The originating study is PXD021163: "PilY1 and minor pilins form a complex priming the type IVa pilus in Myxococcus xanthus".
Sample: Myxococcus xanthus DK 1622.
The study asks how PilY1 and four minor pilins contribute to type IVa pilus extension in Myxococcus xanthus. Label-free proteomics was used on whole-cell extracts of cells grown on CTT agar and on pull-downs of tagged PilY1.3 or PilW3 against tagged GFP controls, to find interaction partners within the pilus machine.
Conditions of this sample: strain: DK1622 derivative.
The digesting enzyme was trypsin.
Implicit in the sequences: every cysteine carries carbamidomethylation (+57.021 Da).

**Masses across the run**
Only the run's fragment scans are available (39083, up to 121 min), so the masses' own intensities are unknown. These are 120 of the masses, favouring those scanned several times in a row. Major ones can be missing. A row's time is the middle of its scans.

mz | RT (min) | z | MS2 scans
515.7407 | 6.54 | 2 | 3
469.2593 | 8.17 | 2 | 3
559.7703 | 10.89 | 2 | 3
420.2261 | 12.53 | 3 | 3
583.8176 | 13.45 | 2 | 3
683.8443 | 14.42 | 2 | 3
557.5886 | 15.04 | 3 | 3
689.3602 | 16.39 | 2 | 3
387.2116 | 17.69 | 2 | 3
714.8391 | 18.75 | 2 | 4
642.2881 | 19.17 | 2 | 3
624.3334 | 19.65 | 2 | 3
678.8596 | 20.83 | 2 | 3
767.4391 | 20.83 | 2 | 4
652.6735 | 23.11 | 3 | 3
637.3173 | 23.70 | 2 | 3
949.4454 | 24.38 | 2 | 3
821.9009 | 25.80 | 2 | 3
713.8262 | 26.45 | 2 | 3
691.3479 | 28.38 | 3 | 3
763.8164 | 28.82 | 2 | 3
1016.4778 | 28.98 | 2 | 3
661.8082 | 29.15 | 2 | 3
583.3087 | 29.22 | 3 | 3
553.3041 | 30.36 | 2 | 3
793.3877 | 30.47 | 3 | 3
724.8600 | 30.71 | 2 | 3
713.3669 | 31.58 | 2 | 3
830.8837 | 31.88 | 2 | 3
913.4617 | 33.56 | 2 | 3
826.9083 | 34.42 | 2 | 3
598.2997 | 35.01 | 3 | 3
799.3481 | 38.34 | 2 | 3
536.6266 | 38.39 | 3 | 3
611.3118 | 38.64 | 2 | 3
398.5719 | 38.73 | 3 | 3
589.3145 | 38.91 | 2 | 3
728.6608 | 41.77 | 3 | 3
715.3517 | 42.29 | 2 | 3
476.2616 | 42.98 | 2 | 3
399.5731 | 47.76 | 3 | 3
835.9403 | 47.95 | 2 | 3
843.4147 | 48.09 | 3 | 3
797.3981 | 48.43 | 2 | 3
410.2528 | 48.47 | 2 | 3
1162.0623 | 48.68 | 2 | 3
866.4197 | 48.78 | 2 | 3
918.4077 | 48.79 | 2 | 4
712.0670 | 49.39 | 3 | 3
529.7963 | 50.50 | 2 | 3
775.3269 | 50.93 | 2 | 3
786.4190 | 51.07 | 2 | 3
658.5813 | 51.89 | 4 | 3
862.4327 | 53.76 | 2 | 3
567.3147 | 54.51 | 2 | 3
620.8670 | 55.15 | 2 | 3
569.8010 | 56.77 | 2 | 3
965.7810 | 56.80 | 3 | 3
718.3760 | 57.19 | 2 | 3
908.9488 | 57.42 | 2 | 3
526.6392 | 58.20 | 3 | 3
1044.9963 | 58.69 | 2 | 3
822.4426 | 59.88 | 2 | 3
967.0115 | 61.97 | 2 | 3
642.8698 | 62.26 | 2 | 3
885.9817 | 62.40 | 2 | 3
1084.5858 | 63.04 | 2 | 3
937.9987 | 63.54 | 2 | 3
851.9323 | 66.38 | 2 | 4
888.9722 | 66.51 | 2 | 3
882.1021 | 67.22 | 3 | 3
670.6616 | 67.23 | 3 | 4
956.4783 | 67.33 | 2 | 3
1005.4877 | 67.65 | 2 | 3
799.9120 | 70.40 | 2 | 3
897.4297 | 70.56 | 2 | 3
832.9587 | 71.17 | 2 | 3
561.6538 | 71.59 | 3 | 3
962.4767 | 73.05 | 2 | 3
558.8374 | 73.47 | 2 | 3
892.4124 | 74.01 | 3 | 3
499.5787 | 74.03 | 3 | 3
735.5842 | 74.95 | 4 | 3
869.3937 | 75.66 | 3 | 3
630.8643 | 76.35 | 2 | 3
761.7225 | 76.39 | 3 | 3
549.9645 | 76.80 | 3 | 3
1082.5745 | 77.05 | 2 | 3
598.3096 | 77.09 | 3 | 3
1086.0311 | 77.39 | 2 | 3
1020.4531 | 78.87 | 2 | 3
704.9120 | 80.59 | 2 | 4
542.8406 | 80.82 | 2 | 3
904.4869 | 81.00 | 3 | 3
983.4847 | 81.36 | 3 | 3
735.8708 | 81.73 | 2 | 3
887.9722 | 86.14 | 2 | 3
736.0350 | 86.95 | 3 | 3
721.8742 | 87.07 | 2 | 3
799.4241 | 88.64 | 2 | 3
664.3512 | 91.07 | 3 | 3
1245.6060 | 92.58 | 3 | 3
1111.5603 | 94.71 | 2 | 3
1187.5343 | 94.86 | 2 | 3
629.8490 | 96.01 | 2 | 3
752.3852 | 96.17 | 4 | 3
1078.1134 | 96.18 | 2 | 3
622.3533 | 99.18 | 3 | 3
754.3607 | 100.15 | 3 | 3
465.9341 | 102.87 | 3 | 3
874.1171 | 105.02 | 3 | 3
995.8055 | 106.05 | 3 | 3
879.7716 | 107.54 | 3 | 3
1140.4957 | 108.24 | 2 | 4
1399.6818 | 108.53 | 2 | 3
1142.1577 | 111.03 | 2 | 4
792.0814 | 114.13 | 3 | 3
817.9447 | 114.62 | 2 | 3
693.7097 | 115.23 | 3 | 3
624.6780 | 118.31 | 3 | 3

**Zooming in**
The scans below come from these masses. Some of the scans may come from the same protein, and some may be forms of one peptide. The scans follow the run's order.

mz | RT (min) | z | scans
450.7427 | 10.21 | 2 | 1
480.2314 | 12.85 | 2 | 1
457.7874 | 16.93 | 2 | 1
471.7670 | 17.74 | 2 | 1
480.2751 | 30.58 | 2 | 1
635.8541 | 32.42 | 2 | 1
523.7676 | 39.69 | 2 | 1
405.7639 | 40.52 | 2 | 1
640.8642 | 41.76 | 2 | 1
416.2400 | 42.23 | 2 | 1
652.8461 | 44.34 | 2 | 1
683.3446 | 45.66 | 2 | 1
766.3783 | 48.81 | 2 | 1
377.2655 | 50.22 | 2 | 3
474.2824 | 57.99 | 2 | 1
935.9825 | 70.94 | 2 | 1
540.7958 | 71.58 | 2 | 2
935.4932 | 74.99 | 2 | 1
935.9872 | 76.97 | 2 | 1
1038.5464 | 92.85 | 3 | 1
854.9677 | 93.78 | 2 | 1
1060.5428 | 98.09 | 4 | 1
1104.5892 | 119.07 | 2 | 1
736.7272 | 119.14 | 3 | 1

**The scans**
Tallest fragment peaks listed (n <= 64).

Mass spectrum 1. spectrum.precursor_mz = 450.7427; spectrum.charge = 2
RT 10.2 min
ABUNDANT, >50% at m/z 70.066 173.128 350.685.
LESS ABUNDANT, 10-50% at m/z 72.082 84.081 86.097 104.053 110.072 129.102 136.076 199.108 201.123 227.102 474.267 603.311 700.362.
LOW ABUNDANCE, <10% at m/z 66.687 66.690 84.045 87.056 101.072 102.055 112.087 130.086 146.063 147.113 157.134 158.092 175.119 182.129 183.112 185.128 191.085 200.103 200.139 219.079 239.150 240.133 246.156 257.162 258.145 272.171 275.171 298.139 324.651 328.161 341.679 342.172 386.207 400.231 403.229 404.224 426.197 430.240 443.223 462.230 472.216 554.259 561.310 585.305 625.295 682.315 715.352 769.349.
Proposed sequence: SLPEAQQK
Reliability: secure, 99%
Next best: n/a
Source protein: Conserved domain protein (MXAN_6050, Q1CZI8)
Fragment matches: 147.113 is y1; 275.171 is y2; 403.229 is y3; 474.267 is y4; 603.311 is y5; 700.362 is y6; 350.685 is y6^2+; 201.123 is b2; 129.102 is y1-H2O; 130.086 is y1-NH3; 257.162 is y2-H2O; 258.145 is y2-NH3; 386.207 is y3-NH3; 585.305 is y5-H2O; 341.679 is y6-H2O^2+; 342.172 is y6-NH3^2+; 183.112 is b2-H2O; 173.128 is a2; 199.108 is internal PE-CO; 200.103 is internal AQ; 227.102 is internal PE; 298.139 is internal PEA; 328.161 is internal AQQ; 426.197 is internal PEAQ; 554.259 is internal PEAQQ; 70.066 is P immonium; 84.045 is E-H2O immonium; 84.081 is K-NH3 immonium; 86.097 is L/I immonium; 101.072 is Q immonium; 102.055 is E immonium

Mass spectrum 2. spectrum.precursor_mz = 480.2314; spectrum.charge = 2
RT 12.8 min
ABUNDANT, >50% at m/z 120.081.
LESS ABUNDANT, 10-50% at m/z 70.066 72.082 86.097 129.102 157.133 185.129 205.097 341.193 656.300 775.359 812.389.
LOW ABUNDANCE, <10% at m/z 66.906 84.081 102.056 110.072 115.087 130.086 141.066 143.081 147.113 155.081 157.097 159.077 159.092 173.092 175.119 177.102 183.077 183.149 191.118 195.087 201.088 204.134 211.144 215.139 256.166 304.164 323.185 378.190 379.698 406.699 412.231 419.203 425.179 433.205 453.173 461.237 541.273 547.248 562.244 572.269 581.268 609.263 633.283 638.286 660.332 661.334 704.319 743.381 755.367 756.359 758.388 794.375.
Proposed sequence: FGVDEAHGK
Reliability: secure, 99%
Next best: n/a
Source protein: Conserved domain protein (MXAN_6050, Q1CZI8)
Fragment matches: 147.113 is y1; 204.134 is y2; 341.193 is y3; 412.231 is y4; 541.273 is y5; 656.300 is y6; 755.367 is y7; 378.190 is y7^2+; 812.389 is y8; 406.699 is y8^2+; 205.097 is b2; 304.164 is b3; 129.102 is y1-H2O; 130.086 is y1-NH3; 323.185 is y3-H2O; 638.286 is y6-H2O; 794.375 is y8-H2O; 177.102 is a2; 157.097 is internal GV; 173.092 is internal EA-CO; 183.077 is internal EA-H2O; 195.087 is internal HG; 201.088 is internal EA; 453.173 is internal DEAH; 72.082 is V immonium; 84.081 is K-NH3 immonium; 102.056 is E immonium; 110.072 is H immonium; 120.081 is F immonium
Likely co-fragmented peptide: ALAAAEEER, charge 2, m/z 480.24; its peaks: 175.119 is y1; 185.129 is b2; 256.166 is b3; 433.205 is y3; 562.244 is y4; 633.283 is y5; 704.319 is y6; 775.359 is y7

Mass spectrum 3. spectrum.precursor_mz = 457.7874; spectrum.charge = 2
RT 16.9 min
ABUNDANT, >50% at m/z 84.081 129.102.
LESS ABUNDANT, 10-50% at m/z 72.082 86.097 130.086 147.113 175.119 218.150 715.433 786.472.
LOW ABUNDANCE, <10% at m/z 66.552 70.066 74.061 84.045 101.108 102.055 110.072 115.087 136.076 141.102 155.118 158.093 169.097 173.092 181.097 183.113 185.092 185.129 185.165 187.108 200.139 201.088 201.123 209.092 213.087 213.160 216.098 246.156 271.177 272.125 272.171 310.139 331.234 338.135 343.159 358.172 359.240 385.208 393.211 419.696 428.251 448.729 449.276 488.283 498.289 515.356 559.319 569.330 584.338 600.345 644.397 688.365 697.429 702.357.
Proposed sequence: KAAEALLAK
Reliability: secure, 99%
Next best: n/a
Source protein: Conserved domain protein (MXAN_6050, Q1CZI8)
Fragment matches: 147.113 is y1; 218.150 is y2; 331.234 is y3; 515.356 is y5; 644.397 is y6; 715.433 is y7; 786.472 is y8; 200.139 is b2; 271.177 is b3; 584.338 is b6; 697.429 is b7; 129.102 is y1-H2O; 130.086 is y1-NH3; 201.123 is y2-NH3; 183.113 is b2-NH3; 101.108 is a1; 449.276 is p-NH3^2+; 272.125 is internal AAE; 343.159 is internal AAEA; 385.208 is internal AEAL; 84.045 is E-H2O immonium; 84.081 is K-NH3 immonium; 86.097 is L/I immonium; 102.055 is E immonium

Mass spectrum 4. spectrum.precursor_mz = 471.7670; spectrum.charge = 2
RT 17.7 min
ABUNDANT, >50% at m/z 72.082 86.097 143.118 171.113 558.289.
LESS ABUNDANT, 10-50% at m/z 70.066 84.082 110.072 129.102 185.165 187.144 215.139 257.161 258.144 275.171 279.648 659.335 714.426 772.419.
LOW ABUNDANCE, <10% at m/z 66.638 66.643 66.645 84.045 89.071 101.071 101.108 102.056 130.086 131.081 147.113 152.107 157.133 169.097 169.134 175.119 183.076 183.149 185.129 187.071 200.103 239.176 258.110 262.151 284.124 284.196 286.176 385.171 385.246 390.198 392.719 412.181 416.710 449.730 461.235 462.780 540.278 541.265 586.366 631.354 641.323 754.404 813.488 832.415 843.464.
Proposed sequence: VALTPADQK
Reliability: secure, 99%
Next best: n/a
Source protein: Conserved domain protein (MXAN_6050, Q1CZI8)
Fragment matches: 147.113 is y1; 275.171 is y2; 390.198 is y3; 461.235 is y4; 558.289 is y5; 279.648 is y5^2+; 659.335 is y6; 772.419 is y7; 843.464 is y8; 171.113 is b2; 284.196 is b3; 385.246 is b4; 129.102 is y1-H2O; 130.086 is y1-NH3; 257.161 is y2-H2O; 258.144 is y2-NH3; 540.278 is y5-H2O; 541.265 is y5-NH3; 641.323 is y6-H2O; 754.404 is y7-H2O; 143.118 is a2; 157.133 is internal AL-CO; 169.097 is internal PA; 185.129 is internal AL; 187.071 is internal AD; 187.144 is internal LT-CO; 215.139 is internal LT; 284.124 is internal PAD; 286.176 is internal ALT; 385.171 is internal TPAD; 412.181 is internal PADQ; 70.066 is P immonium; 72.082 is V immonium; 84.045 is Q-NH3 immonium; 84.082 is K-NH3 immonium; 86.097 is L/I immonium; 101.071 is Q immonium; 101.108 is K immonium

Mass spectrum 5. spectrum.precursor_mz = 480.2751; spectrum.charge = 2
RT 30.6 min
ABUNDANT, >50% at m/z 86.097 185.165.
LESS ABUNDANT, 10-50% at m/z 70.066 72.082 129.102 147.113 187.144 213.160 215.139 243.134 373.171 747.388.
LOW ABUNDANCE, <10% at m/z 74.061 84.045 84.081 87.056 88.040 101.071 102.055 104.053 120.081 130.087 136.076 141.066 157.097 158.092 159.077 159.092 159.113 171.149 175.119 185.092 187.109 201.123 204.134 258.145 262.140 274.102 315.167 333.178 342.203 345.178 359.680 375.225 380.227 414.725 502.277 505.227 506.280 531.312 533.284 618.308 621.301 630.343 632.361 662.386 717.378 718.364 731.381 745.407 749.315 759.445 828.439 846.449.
Proposed sequence: LVDTGVIDK
Reliability: secure, 99%
Next best: n/a
Source protein: Conserved domain protein (MXAN_6050, Q1CZI8)
Fragment matches: 147.113 is y1; 262.140 is y2; 375.225 is y3; 531.312 is y5; 632.361 is y6; 747.388 is y7; 846.449 is y8; 213.160 is b2; 129.102 is y1-H2O; 130.087 is y1-NH3; 828.439 is y8-H2O; 414.725 is y8-H2O^2+; 185.165 is a2; 141.066 is internal TG-H2O; 157.097 is internal GV; 159.077 is internal TG; 258.145 is internal TGV; 274.102 is internal DTG; 373.171 is internal VDTG; 72.082 is V immonium; 74.061 is T immonium; 84.081 is K-NH3 immonium; 86.097 is L/I immonium; 88.040 is D immonium

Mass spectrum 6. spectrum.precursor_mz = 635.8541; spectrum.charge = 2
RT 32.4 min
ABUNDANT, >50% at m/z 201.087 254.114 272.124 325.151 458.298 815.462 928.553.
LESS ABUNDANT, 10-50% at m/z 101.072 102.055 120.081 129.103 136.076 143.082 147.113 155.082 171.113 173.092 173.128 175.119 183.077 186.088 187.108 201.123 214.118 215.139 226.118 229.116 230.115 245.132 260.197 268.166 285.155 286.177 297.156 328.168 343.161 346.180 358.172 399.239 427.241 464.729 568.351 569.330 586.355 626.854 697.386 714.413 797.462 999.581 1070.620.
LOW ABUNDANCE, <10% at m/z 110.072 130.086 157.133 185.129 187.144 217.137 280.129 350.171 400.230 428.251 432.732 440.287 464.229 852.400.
Proposed sequence: EAAALTQQPTLK
Reliability: secure, 99%
Next best: n/a
Source protein: Conserved domain protein (MXAN_6050, Q1CZI8)
Fragment matches: 147.113 is y1; 260.197 is y2; 458.298 is y4; 586.355 is y5; 714.413 is y6; 815.462 is y7; 928.553 is y8; 999.581 is y9; 1070.620 is y10; 201.087 is b2; 272.124 is b3; 343.161 is b4; 129.103 is y1-H2O; 130.086 is y1-NH3; 440.287 is y4-H2O; 568.351 is y5-H2O; 569.330 is y5-NH3; 697.386 is y6-NH3; 183.077 is b2-H2O; 254.114 is b3-H2O; 325.151 is b4-H2O; 102.055 is a1; 173.092 is a2; 626.854 is p-H2O^2+; 143.082 is internal AA; 157.133 is internal AL-CO; 185.129 is internal AL; 187.144 is internal LT-CO; 214.118 is internal AAA; 215.139 is internal LT; 226.118 is internal QP; 230.115 is internal TQ; 268.166 is internal ALT-H2O; 286.177 is internal ALT; 358.172 is internal TQQ; 101.072 is Q immonium

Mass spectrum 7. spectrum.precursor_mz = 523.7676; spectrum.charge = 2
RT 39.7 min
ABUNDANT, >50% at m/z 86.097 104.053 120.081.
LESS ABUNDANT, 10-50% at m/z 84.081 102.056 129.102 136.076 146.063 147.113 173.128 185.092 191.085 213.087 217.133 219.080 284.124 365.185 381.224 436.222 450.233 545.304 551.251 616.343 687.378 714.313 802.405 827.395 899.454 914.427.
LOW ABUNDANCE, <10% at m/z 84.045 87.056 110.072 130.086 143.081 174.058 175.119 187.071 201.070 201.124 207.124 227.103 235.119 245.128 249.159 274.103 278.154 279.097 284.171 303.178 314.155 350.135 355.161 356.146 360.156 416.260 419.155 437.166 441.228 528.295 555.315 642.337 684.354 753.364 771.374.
Proposed sequence: FPDAAELQR
Reliability: secure, 99%
Next best: n/a
Source protein: Conserved domain protein (MXAN_6050, Q1CZI8)
Fragment matches: 175.119 is y1; 303.178 is y2; 416.260 is y3; 545.304 is y4; 616.343 is y5; 687.378 is y6; 802.405 is y7; 899.454 is y8; 450.233 is y8^2+; 245.128 is b2; 360.156 is b3; 441.228 is y8-H2O^2+; 217.133 is a2; 284.124 is internal PDA; 355.161 is internal PDAA; 84.045 is E-H2O immonium; 86.097 is L/I immonium; 102.056 is E immonium; 120.081 is F immonium
Likely co-fragmented peptide: MSIYDASMK, charge 2, m/z 523.24; its peaks: 147.113 is y1; 219.080 is b2; 278.154 is y2; 365.185 is y3; 436.222 is y4; 551.251 is y5; 714.313 is y6; 827.395 is y7; 914.427 is y8

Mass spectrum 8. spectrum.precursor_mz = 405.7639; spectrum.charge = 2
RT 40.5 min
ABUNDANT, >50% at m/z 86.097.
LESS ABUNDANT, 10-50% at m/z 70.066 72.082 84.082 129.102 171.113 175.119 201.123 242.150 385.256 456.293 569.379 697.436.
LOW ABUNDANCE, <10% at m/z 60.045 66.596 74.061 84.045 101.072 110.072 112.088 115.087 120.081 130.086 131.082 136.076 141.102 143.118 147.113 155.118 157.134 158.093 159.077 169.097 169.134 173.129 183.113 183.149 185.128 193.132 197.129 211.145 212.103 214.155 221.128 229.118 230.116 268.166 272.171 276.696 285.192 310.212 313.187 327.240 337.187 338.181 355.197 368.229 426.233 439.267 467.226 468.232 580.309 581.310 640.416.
Proposed sequence: LGALAPIR
Reliability: secure, 99%
Next best: n/a
Source protein: Conserved domain protein (MXAN_6050, Q1CZI8)
Fragment matches: 175.119 is y1; 385.256 is y3; 456.293 is y4; 569.379 is y5; 285.192 is y5^2+; 640.416 is y6; 697.436 is y7; 171.113 is b2; 242.150 is b3; 158.093 is y1-NH3; 368.229 is y3-NH3; 439.267 is y4-NH3; 143.118 is a2; 214.155 is a3; 141.102 is internal AP-CO; 157.134 is internal AL-CO; 169.097 is internal AP; 183.149 is internal PI-CO; 185.128 is internal AL; 211.145 is internal PI; 313.187 is internal GALA; 70.066 is P immonium; 86.097 is L/I immonium; 112.088 is R-NH3 immonium

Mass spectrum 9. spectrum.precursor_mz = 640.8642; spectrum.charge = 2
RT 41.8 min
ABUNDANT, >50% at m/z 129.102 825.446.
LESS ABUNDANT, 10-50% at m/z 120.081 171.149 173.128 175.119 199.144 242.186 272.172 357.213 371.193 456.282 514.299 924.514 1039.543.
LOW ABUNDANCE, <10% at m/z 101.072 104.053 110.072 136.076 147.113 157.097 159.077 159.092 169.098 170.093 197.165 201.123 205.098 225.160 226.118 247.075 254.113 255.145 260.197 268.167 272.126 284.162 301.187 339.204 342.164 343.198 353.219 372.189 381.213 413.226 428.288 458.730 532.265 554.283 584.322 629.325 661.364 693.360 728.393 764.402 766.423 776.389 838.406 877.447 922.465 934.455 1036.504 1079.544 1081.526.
Proposed sequence: LKDVPVDIEPR
Reliability: secure, 99%
Next best: n/a
Source protein: Conserved domain protein (MXAN_6050, Q1CZI8)
Fragment matches: 175.119 is y1; 272.172 is y2; 514.299 is y4; 629.325 is y5; 728.393 is y6; 825.446 is y7; 413.226 is y7^2+; 924.514 is y8; 1039.543 is y9; 584.322 is y10^2+; 242.186 is b2; 357.213 is b3; 456.282 is b4; 255.145 is y2-NH3; 225.160 is b2-NH3; 339.204 is b3-H2O; 268.167 is b5-H2O^2+; 428.288 is a4; 343.198 is internal KDV; 554.283 is internal PVDIE
Likely co-fragmented peptide: VVFGTDGSASAIR, charge 2, m/z 640.34; its peaks: 199.144 is b2; 661.364 is y7; 776.389 is y8; 934.455 is y10; 1081.526 is y11

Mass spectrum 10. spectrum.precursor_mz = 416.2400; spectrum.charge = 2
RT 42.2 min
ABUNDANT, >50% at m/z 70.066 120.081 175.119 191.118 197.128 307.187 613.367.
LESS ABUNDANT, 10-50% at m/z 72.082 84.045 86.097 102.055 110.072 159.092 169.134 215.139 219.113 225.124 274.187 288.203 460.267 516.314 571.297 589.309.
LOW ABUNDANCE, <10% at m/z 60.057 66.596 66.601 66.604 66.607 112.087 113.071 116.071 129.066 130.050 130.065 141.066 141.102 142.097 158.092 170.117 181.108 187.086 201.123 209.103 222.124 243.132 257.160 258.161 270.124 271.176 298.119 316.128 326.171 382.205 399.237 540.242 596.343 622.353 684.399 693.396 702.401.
Proposed sequence: FAPVELR
Reliability: secure, 99%
Next best: n/a
Source protein: Conserved domain protein (MXAN_6050, Q1CZI8)
Fragment matches: 175.119 is y1; 288.203 is y2; 516.314 is y4; 613.367 is y5; 307.187 is y5^2+; 684.399 is y6; 219.113 is b2; 158.092 is y1-NH3; 271.176 is y2-NH3; 399.237 is y3-H2O; 596.343 is y5-NH3; 191.118 is a2; 169.134 is internal PV-CO; 197.128 is internal PV; 215.139 is internal EL-CO; 225.124 is internal EL-H2O; 243.132 is internal EL; 326.171 is internal PVE; 70.066 is P immonium; 72.082 is V immonium; 84.045 is E-H2O immonium; 86.097 is L/I immonium; 102.055 is E immonium; 112.087 is R-NH3 immonium; 120.081 is F immonium

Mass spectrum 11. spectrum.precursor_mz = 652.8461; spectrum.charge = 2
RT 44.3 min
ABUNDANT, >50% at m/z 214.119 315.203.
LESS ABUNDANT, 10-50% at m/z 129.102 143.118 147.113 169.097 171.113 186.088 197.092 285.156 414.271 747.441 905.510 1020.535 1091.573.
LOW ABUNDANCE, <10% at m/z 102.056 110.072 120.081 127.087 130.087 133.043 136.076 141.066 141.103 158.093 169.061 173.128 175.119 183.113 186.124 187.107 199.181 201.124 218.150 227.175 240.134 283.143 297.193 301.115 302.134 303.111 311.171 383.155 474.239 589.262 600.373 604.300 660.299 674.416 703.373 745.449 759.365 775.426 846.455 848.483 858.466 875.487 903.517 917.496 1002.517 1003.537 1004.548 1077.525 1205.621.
Proposed sequence: VNADGTFSVVPAK
Reliability: secure, 99%
Next best: n/a
Source protein: Conserved domain protein (MXAN_6050, Q1CZI8)
Fragment matches: 147.113 is y1; 218.150 is y2; 315.203 is y3; 414.271 is y4; 600.373 is y6; 747.441 is y7; 848.483 is y8; 905.510 is y9; 1020.535 is y10; 1091.573 is y11; 1205.621 is y12; 214.119 is b2; 285.156 is b3; 129.102 is y1-H2O; 130.087 is y1-NH3; 201.124 is y2-NH3; 297.193 is y3-H2O; 1002.517 is y10-H2O; 197.092 is b2-NH3; 383.155 is b4-NH3; 186.124 is a2; 141.103 is internal PA-CO; 158.093 is internal NA-CO; 169.097 is internal PA; 186.088 is internal NA; 187.107 is internal SV; 301.115 is internal NAD; 120.081 is F immonium

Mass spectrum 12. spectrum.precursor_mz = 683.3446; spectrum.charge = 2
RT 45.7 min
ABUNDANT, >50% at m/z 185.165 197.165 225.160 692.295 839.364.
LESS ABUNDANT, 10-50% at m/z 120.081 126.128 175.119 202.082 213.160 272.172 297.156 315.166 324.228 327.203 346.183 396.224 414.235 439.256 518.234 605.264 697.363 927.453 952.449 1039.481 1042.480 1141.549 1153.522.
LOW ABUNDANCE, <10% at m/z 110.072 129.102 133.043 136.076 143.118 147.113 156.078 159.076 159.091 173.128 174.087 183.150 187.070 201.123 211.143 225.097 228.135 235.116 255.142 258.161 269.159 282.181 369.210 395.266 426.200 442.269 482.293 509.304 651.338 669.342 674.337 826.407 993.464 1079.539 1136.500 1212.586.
Proposed sequence: VINSLFSSGDGNR
Reliability: secure, 99%
Next best: n/a
Source protein: Conserved domain protein (MXAN_6050, Q1CZI8)
Fragment matches: 175.119 is y1; 346.183 is y3; 518.234 is y5; 605.264 is y6; 692.295 is y7; 839.364 is y8; 952.449 is y9; 1039.481 is y10; 1153.522 is y11; 213.160 is b2; 327.203 is b3; 414.235 is b4; 1136.500 is y11-NH3; 396.224 is b4-H2O; 509.304 is b5-H2O; 185.165 is a2; 674.337 is p-H2O^2+; 173.128 is internal SL-CO; 174.087 is internal NS-CO; 201.123 is internal SL; 202.082 is internal NS; 228.135 is internal IN; 297.156 is internal INS-H2O; 315.166 is internal INS; 120.081 is F immonium

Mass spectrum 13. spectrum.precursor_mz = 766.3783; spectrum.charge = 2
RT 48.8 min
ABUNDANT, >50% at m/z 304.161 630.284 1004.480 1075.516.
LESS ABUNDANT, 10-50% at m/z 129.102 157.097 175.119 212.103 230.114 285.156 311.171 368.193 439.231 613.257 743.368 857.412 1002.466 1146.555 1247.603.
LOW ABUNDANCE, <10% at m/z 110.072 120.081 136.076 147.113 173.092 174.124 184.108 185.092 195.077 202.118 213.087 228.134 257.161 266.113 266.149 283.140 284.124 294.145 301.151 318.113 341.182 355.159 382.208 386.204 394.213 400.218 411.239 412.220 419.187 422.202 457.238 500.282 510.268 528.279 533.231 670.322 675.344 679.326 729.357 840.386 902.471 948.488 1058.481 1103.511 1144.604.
Proposed sequence: GVQTAAFNLPNDER
Reliability: secure, 99%
Next best: n/a
Source protein: Conserved domain protein (MXAN_6050, Q1CZI8)
Fragment matches: 175.119 is y1; 304.161 is y2; 419.187 is y3; 533.231 is y4; 630.284 is y5; 743.368 is y6; 857.412 is y7; 1004.480 is y8; 1075.516 is y9; 1146.555 is y10; 1247.603 is y11; 157.097 is b2; 285.156 is b3; 386.204 is b4; 457.238 is b5; 528.279 is b6; 675.344 is b7; 902.471 is b9; 613.257 is y5-NH3; 840.386 is y7-NH3; 1058.481 is y9-NH3; 679.326 is y12-H2O^2+; 729.357 is y13-NH3^2+; 368.193 is b4-H2O; 439.231 is b5-H2O; 510.268 is b6-H2O; 129.102 is a2; 257.161 is a3; 500.282 is a6; 173.092 is internal TA; 184.108 is internal PN-CO; 202.118 is internal QT-CO; 212.103 is internal PN; 228.134 is internal VQ; 230.114 is internal QT; 283.140 is internal QTA-H2O; 301.151 is internal QTA; 400.218 is internal VQTA; 120.081 is F immonium

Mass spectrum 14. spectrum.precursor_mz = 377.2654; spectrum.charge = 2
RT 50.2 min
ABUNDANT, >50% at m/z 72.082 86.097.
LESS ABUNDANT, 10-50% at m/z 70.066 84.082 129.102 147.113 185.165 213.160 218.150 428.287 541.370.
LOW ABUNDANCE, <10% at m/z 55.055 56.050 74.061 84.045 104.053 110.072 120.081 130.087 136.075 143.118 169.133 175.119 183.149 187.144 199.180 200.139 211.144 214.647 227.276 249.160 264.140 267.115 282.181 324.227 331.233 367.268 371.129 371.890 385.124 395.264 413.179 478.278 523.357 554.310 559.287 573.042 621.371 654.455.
Proposed sequence: VLLPIAK
Reliability: secure, 99%
Next best: n/a
Source protein: Conserved domain protein (MXAN_6050, Q1CZI8)
Fragment matches: 147.113 is y1; 218.150 is y2; 331.233 is y3; 428.287 is y4; 214.647 is y4^2+; 541.370 is y5; 654.455 is y6; 213.160 is b2; 129.102 is y1-H2O; 130.087 is y1-NH3; 200.139 is y2-H2O; 185.165 is a2; 183.149 is internal LP-CO; 211.144 is internal LP; 282.181 is internal PIA; 324.227 is internal LLP; 395.264 is internal LPIA; 70.066 is P immonium; 72.082 is V immonium; 84.082 is K-NH3 immonium; 86.097 is L/I immonium

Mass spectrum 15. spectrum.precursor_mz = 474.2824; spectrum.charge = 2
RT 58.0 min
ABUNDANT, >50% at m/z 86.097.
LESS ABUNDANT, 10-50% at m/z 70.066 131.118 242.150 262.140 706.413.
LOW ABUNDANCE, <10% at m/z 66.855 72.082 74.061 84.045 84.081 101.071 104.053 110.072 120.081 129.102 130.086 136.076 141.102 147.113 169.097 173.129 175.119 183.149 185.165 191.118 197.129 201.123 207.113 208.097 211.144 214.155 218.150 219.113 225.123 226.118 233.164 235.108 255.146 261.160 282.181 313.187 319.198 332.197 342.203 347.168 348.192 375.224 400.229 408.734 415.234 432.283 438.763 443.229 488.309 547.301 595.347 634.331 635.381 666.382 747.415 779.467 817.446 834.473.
Proposed sequence: LQAFLLDK
Reliability: secure, 99%
Next best: n/a
Source protein: Conserved domain protein (MXAN_6050, Q1CZI8)
Fragment matches: 147.113 is y1; 262.140 is y2; 375.224 is y3; 488.309 is y4; 635.381 is y5; 706.413 is y6; 834.473 is y7; 242.150 is b2; 313.187 is b3; 129.102 is y1-H2O; 130.086 is y1-NH3; 817.446 is y7-NH3; 408.734 is y7-H2O^2+; 225.123 is b2-NH3; 443.229 is b4-NH3; 214.155 is a2; 191.118 is internal AF-CO; 219.113 is internal AF; 233.164 is internal FL-CO; 261.160 is internal FL; 332.197 is internal AFL; 342.203 is internal LLD; 84.045 is Q-NH3 immonium; 84.081 is K-NH3 immonium; 86.097 is L/I immonium; 101.071 is Q immonium; 120.081 is F immonium

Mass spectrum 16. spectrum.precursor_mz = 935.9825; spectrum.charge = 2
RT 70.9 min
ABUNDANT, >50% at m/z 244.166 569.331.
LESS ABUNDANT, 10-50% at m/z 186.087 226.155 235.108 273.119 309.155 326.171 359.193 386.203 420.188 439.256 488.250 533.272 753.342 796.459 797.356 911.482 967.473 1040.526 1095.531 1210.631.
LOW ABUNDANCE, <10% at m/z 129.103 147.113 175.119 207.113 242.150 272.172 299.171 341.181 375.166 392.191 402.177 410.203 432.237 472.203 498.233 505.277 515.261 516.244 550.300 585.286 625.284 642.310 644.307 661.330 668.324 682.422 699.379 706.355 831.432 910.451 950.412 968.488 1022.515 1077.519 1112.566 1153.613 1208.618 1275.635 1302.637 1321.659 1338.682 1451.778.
Proposed sequence: FSGQLQGLEDNLPIDPK
Reliability: secure, 99%
Next best: n/a
Source protein: Conserved domain protein (MXAN_6050, Q1CZI8) (or a close relative)
Fragment matches: 147.113 is y1; 244.166 is y2; 359.193 is y3; 569.331 is y5; 796.459 is y7; 911.482 is y8; 1040.526 is y9; 1153.613 is y10; 1210.631 is y11; 1338.682 is y12; 1451.778 is y13; 235.108 is b2; 420.188 is b4; 533.272 is b5; 661.330 is b6; 831.432 is b8; 1302.637 is b12; 129.103 is y1-H2O; 226.155 is y2-H2O; 341.181 is y3-H2O; 1022.515 is y9-H2O; 1321.659 is y12-NH3; 402.177 is b4-H2O; 515.261 is b5-H2O; 516.244 is b5-NH3; 644.307 is b6-NH3; 207.113 is a2; 392.191 is a4; 505.277 is a5; 186.087 is internal GQ; 242.150 is internal QL; 273.119 is internal SGQ; 299.171 is internal GQL; 326.171 is internal PID; 386.203 is internal SGQL; 439.256 is internal LPID; 472.203 is internal LEDN

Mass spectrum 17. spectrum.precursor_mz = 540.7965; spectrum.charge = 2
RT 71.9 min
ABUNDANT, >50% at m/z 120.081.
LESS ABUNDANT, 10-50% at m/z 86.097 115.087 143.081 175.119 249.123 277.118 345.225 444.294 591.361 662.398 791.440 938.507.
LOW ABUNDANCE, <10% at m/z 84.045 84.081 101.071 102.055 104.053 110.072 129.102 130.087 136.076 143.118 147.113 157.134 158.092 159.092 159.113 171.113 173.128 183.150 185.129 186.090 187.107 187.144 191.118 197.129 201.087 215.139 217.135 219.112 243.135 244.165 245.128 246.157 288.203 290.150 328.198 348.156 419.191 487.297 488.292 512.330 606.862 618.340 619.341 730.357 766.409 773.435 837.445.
Proposed sequence: AAFEAFVGLR
Reliability: secure, 99%
Next best: n/a
Source protein: Conserved domain protein (MXAN_6050, Q1CZI8)
Fragment matches: 175.119 is y1; 288.203 is y2; 345.225 is y3; 444.294 is y4; 591.361 is y5; 662.398 is y6; 791.440 is y7; 938.507 is y8; 143.081 is b2; 290.150 is b3; 419.191 is b4; 158.092 is y1-NH3; 328.198 is y3-NH3; 773.435 is y7-H2O; 115.087 is a2; 143.118 is internal GL-CO; 171.113 is internal GL; 191.118 is internal AF-CO; 201.087 is internal EA; 219.112 is internal AF; 249.123 is internal FE-CO; 277.118 is internal FE; 348.156 is internal AFE; 84.045 is E-H2O immonium; 86.097 is L/I immonium; 102.055 is E immonium; 120.081 is F immonium

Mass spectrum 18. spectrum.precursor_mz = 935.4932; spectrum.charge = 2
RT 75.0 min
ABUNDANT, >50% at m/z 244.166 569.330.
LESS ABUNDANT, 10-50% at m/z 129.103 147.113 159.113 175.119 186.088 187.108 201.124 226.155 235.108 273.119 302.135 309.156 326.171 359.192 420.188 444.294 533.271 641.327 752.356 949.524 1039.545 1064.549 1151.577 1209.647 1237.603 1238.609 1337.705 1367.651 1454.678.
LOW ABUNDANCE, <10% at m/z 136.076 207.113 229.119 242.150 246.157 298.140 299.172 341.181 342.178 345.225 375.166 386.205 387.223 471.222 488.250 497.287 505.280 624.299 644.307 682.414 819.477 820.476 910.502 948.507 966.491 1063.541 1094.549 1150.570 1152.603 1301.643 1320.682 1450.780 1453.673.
Proposed sequence: FSGQLQGLENNLPIDPK
Reliability: secure, 99%
Next best: n/a
Source protein: Conserved domain protein (MXAN_6050, Q1CZI8)
Fragment matches: 147.113 is y1; 244.166 is y2; 359.192 is y3; 569.330 is y5; 682.414 is y6; 910.502 is y8; 1039.545 is y9; 1209.647 is y11; 1337.705 is y12; 1450.780 is y13; 235.108 is b2; 420.188 is b4; 533.271 is b5; 1301.643 is b12; 129.103 is y1-H2O; 226.155 is y2-H2O; 341.181 is y3-H2O; 1320.682 is y12-NH3; 644.307 is b6-NH3; 207.113 is a2; 505.280 is a5; 186.088 is internal GQ; 201.124 is internal ID-CO; 229.119 is internal ID; 242.150 is internal QL; 273.119 is internal SGQ; 299.172 is internal GQL; 326.171 is internal PID; 342.178 is internal NNL; 386.205 is internal SGQL; 471.222 is internal LENN

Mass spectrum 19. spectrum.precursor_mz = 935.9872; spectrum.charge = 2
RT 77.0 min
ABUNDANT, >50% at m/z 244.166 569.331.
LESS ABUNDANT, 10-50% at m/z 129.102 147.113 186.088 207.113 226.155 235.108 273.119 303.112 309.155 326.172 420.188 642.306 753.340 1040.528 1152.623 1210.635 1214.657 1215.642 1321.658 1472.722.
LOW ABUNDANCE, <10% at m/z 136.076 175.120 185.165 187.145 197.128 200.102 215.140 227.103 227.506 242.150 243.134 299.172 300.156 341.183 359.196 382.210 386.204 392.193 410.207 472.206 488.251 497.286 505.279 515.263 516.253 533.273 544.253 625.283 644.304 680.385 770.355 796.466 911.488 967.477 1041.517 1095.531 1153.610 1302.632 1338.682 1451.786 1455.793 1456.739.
Same precursor as scan 16, but 6 min later. Shared peaks include that scan's y5, y7, y8, y9, y10, y11, y12 and y13.
Proposed sequence: FSGQLQGLEDNLPIDPK
Reliability: probable, 90%
Next best: n/a
Source protein: Conserved domain protein (MXAN_6050, Q1CZI8) (or a close relative)
Fragment matches: 147.113 is y1; 244.166 is y2; 359.196 is y3; 569.331 is y5; 796.466 is y7; 911.488 is y8; 1040.528 is y9; 1153.610 is y10; 1210.635 is y11; 1338.682 is y12; 1451.786 is y13; 235.108 is b2; 420.188 is b4; 533.273 is b5; 1302.632 is b12; 129.102 is y1-H2O; 226.155 is y2-H2O; 341.183 is y3-H2O; 1321.658 is y12-NH3; 515.263 is b5-H2O; 516.253 is b5-NH3; 644.304 is b6-NH3; 207.113 is a2; 392.193 is a4; 505.279 is a5; 186.088 is internal GQ; 215.140 is internal LE-CO; 242.150 is internal QL; 243.134 is internal LE; 273.119 is internal SGQ; 299.172 is internal GQL; 300.156 is internal GLE; 326.172 is internal PID; 386.204 is internal SGQL; 472.206 is internal LEDN

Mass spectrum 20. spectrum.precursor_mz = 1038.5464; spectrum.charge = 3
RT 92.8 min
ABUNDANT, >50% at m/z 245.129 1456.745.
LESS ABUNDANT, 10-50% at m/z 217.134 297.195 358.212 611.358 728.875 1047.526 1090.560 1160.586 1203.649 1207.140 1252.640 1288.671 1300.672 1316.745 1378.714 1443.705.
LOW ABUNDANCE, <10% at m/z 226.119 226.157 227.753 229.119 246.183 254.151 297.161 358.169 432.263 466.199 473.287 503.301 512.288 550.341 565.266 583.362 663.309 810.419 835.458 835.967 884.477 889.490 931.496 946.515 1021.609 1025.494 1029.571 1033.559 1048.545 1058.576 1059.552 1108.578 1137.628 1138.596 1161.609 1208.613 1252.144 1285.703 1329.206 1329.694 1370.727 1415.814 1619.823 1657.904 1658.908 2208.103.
Proposed sequence: PFIPGVPAKPASANFYPAGATQAEVEAWVK
Reliability: probable, 90%
Next best: n/a
Source protein: Conserved domain protein (MXAN_6050, Q1CZI8)
Fragment matches: 246.183 is y2; 432.263 is y3; 503.301 is y4; 931.496 is y8; 1059.552 is y9; 1160.586 is y10; 1288.671 is y12; 1456.745 is y14; 728.875 is y14^2+; 1619.823 is y15; 810.419 is y15^2+; 1252.144 is y24^2+; 1378.714 is y27^2+; 245.129 is b2; 358.212 is b3; 512.288 is b5; 611.358 is b6; 1657.904 is b16; 217.134 is a2; 583.362 is a6; 226.119 is internal PAG; 226.157 is internal KP; 229.119 is internal EV; 254.151 is internal PGV; 297.195 is internal PAK; 550.341 is internal PGVPAK; 1658.908 is b16 13C

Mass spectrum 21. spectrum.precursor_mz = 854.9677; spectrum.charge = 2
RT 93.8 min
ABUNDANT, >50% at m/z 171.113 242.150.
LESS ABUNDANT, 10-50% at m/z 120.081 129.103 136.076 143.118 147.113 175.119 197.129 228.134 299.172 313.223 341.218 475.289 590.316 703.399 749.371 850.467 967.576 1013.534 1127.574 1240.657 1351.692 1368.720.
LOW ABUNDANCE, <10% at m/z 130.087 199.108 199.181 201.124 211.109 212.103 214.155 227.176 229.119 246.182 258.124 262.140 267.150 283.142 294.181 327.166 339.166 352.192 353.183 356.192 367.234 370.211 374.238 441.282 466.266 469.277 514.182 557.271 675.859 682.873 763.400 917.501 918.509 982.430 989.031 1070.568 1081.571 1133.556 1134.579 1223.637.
Proposed sequence: GIAVQLNYFLDTGAVK
Reliability: secure, 99%
Next best: n/a
Source protein: Conserved domain protein (MXAN_6050, Q1CZI8)
Fragment matches: 147.113 is y1; 246.182 is y2; 374.238 is y4; 475.289 is y5; 590.316 is y6; 703.399 is y7; 850.467 is y8; 1013.534 is y9; 1127.574 is y10; 1240.657 is y11; 1368.720 is y12; 171.113 is b2; 242.150 is b3; 341.218 is b4; 469.277 is b5; 129.103 is y1-H2O; 130.087 is y1-NH3; 1223.637 is y11-NH3; 1351.692 is y12-NH3; 675.859 is y12-H2O^2+; 143.118 is a2; 214.155 is a3; 313.223 is a4; 441.282 is a5; 201.124 is internal LD-CO; 228.134 is internal VQ; 229.119 is internal LD; 299.172 is internal AVQ; 356.192 is internal QLN; 120.081 is F immonium; 136.076 is Y immonium

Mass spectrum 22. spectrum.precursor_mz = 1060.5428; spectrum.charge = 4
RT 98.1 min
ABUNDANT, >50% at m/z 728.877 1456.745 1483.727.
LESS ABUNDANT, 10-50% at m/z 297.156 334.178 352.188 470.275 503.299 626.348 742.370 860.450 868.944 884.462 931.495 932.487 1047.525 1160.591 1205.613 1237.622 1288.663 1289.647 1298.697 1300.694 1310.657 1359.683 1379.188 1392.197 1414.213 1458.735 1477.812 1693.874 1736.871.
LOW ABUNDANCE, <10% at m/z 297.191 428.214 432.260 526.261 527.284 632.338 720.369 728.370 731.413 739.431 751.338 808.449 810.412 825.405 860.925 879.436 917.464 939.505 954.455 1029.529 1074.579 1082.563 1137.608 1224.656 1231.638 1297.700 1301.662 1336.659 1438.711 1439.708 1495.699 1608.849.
Relative to scan 20, the neutral mass is about 1125.52 Da heavier. Recurring here: that scan's y3, y4, y8, y10, y12, y14, y14^2+ and y15^2+. Moved by the same mass: that scan's b3 to 1483.727 (b13 here), b6 to 1736.871 (b16 here).
Proposed sequence: GPWNSLDEARPFIPGVPAKPASANFYPAGATQAEVEAWVK
Reliability: probable, 90%
Next best: n/a
Source protein: Conserved domain protein (MXAN_6050, Q1CZI8)
Fragment matches: 432.260 is y3; 503.299 is y4; 632.338 is y5; 731.413 is y6; 860.450 is y7; 931.495 is y8; 1160.591 is y10; 1231.638 is y11; 1288.663 is y12; 1359.683 is y13; 1456.745 is y14; 728.877 is y14^2+; 810.412 is y15^2+; 1301.662 is y25^2+; 1483.727 is b13; 742.370 is b13^2+; 1736.871 is b16; 868.944 is b16^2+; 917.464 is b17^2+; 1310.657 is b25^2+; 1392.197 is b26^2+; 1438.711 is y14-H2O; 1439.708 is y14-NH3; 720.369 is y14-NH3^2+; 297.156 is internal PAGA; 297.191 is internal PAK; 428.214 is internal QAEV; 526.261 is internal PAGATQ

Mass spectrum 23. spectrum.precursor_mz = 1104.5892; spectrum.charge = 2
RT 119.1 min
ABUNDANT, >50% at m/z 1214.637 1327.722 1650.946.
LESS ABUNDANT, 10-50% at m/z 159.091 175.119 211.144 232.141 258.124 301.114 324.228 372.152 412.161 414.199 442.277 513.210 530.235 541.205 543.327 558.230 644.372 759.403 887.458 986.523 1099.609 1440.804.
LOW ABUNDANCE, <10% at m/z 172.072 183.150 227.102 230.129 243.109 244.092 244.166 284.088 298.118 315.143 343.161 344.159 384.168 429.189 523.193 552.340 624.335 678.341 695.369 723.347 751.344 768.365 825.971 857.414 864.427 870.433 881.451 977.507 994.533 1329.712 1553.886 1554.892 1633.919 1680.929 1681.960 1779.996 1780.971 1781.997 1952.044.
Proposed sequence: WAGNEPLLLDLVQDTTPLGR
Reliability: secure, 99%
Next best: n/a
Source protein: Conserved domain protein (MXAN_6050, Q1CZI8)
Fragment matches: 175.119 is y1; 232.141 is y2; 442.277 is y4; 543.327 is y5; 644.372 is y6; 759.403 is y7; 887.458 is y8; 986.523 is y9; 1099.609 is y10; 1214.637 is y11; 1327.722 is y12; 1440.804 is y13; 1553.886 is y14; 1650.946 is y15; 825.971 is y15^2+; 1779.996 is y16; 258.124 is b2; 315.143 is b3; 429.189 is b4; 558.230 is b5; 768.365 is b7; 881.451 is b8; 994.533 is b9; 870.433 is y8-NH3; 1633.919 is y15-NH3; 412.161 is b4-NH3; 541.205 is b5-NH3; 751.344 is b7-NH3; 864.427 is b8-NH3; 977.507 is b9-NH3; 230.129 is a2; 530.235 is a5; 172.072 is internal GN; 183.150 is internal PL-CO; 211.144 is internal PL; 227.102 is internal EP; 243.109 is internal AGN; 244.092 is internal NE; 301.114 is internal GNE; 324.228 is internal PLL; 343.161 is internal VQD; 372.152 is internal AGNE; 552.340 is internal PLLLD; 159.091 is W immonium; 1554.892 is y14 13C

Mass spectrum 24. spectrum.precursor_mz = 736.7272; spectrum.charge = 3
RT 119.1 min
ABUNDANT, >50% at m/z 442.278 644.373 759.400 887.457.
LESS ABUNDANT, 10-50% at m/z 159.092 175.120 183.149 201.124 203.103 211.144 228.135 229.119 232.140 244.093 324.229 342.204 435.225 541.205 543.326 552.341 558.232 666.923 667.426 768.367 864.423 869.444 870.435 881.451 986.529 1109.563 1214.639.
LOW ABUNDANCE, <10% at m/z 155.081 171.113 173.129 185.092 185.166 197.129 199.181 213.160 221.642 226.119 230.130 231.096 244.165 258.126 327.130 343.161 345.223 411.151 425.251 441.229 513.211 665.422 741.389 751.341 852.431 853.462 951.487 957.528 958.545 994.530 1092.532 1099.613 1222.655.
Same neutral mass as scan 23, in a different charge state and at about the same time. The peaks in common include scan 23's y4, y5, y6, y7, y8, y9, y10 and y11.
Proposed sequence: WAGNEPLLLDLVQDTTPLGR
Reliability: secure, 99%
Next best: n/a
Source protein: Conserved domain protein (MXAN_6050, Q1CZI8)
Fragment matches: 175.120 is y1; 232.140 is y2; 345.223 is y3; 442.278 is y4; 221.642 is y4^2+; 543.326 is y5; 644.373 is y6; 759.400 is y7; 887.457 is y8; 986.529 is y9; 1099.613 is y10; 1214.639 is y11; 258.126 is b2; 558.232 is b5; 768.367 is b7; 881.451 is b8; 994.530 is b9; 1109.563 is b10; 1222.655 is b11; 425.251 is y4-NH3; 741.389 is y7-H2O; 869.444 is y8-H2O; 870.435 is y8-NH3; 435.225 is y8-H2O^2+; 541.205 is b5-NH3; 751.341 is b7-NH3; 864.423 is b8-NH3; 1092.532 is b10-NH3; 230.130 is a2; 853.462 is a8; 171.113 is internal LG; 183.149 is internal PL-CO; 185.092 is internal TT-H2O; 185.166 is internal LV-CO; 201.124 is internal LD-CO; 203.103 is internal TT; 211.144 is internal PL; 213.160 is internal LV; 228.135 is internal VQ; 229.119 is internal LD; 244.093 is internal NE; 324.229 is internal PLL; 342.204 is internal LLD; 343.161 is internal VQD; 552.341 is internal PLLLD; 665.422 is internal PLLLDL; 159.092 is W immonium

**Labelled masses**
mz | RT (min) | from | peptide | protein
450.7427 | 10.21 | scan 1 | SLPEAQQK | Conserved domain protein (Q1CZI8)
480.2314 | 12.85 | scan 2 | FGVDEAHGK | Conserved domain protein (Q1CZI8)
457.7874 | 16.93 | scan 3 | KAAEALLAK | Conserved domain protein (Q1CZI8)
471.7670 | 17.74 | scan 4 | VALTPADQK | Conserved domain protein (Q1CZI8)
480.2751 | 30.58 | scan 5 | LVDTGVIDK | Conserved domain protein (Q1CZI8)
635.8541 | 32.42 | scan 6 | EAAALTQQPTLK | Conserved domain protein (Q1CZI8)
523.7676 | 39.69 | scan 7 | FPDAAELQR | Conserved domain protein (Q1CZI8)
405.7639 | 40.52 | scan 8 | LGALAPIR | Conserved domain protein (Q1CZI8)
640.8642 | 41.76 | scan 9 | LKDVPVDIEPR | Conserved domain protein (Q1CZI8)
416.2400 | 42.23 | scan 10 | FAPVELR | Conserved domain protein (Q1CZI8)
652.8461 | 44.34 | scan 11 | VNADGTFSVVPAK | Conserved domain protein (Q1CZI8)
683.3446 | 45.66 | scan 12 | VINSLFSSGDGNR | Conserved domain protein (Q1CZI8)
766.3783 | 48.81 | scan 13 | GVQTAAFNLPNDER | Conserved domain protein (Q1CZI8)
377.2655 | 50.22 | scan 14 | VLLPIAK | Conserved domain protein (Q1CZI8)
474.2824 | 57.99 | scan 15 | LQAFLLDK | Conserved domain protein (Q1CZI8)
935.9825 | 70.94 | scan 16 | FSGQLQGLEDNLPIDPK | Conserved domain protein (Q1CZI8) (or a close relative)
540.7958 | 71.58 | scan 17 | AAFEAFVGLR | Conserved domain protein (Q1CZI8)
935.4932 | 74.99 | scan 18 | FSGQLQGLENNLPIDPK | Conserved domain protein (Q1CZI8)
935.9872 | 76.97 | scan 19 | FSGQLQGLEDNLPIDPK | Conserved domain protein (Q1CZI8) (or a close relative)
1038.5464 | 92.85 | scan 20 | PFIPGVPAKPASANFYPAGATQAEVEAWVK | Conserved domain protein (Q1CZI8)
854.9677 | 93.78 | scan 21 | GIAVQLNYFLDTGAVK | Conserved domain protein (Q1CZI8)
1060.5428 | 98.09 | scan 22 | GPWNSLDEARPFIPGVPAKPASANFYPAGATQAEVEAWVK | Conserved domain protein (Q1CZI8)
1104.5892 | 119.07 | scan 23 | WAGNEPLLLDLVQDTTPLGR | Conserved domain protein (Q1CZI8)
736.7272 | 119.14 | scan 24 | WAGNEPLLLDLVQDTTPLGR | Conserved domain protein (Q1CZI8)

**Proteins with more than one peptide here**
- Scans 1, 2, 3, 4, 5, 6, 7, 8, 9, 10, 11, 12, 13, 14, 15, 16, 17, 18, 19, 20, 21, 22, 23 and 24: 22 peptides of Conserved domain protein (MXAN_6050, Q1CZI8). These scans cover residues 104-112, 117-123, 156-175, 178-233, 272-283, 331-340, 351-367, 373-407, 430-445, 506-514, 534-571, 593-601 and 616-626 of its 639 residues. 1 of the peptides could also come from a close relative.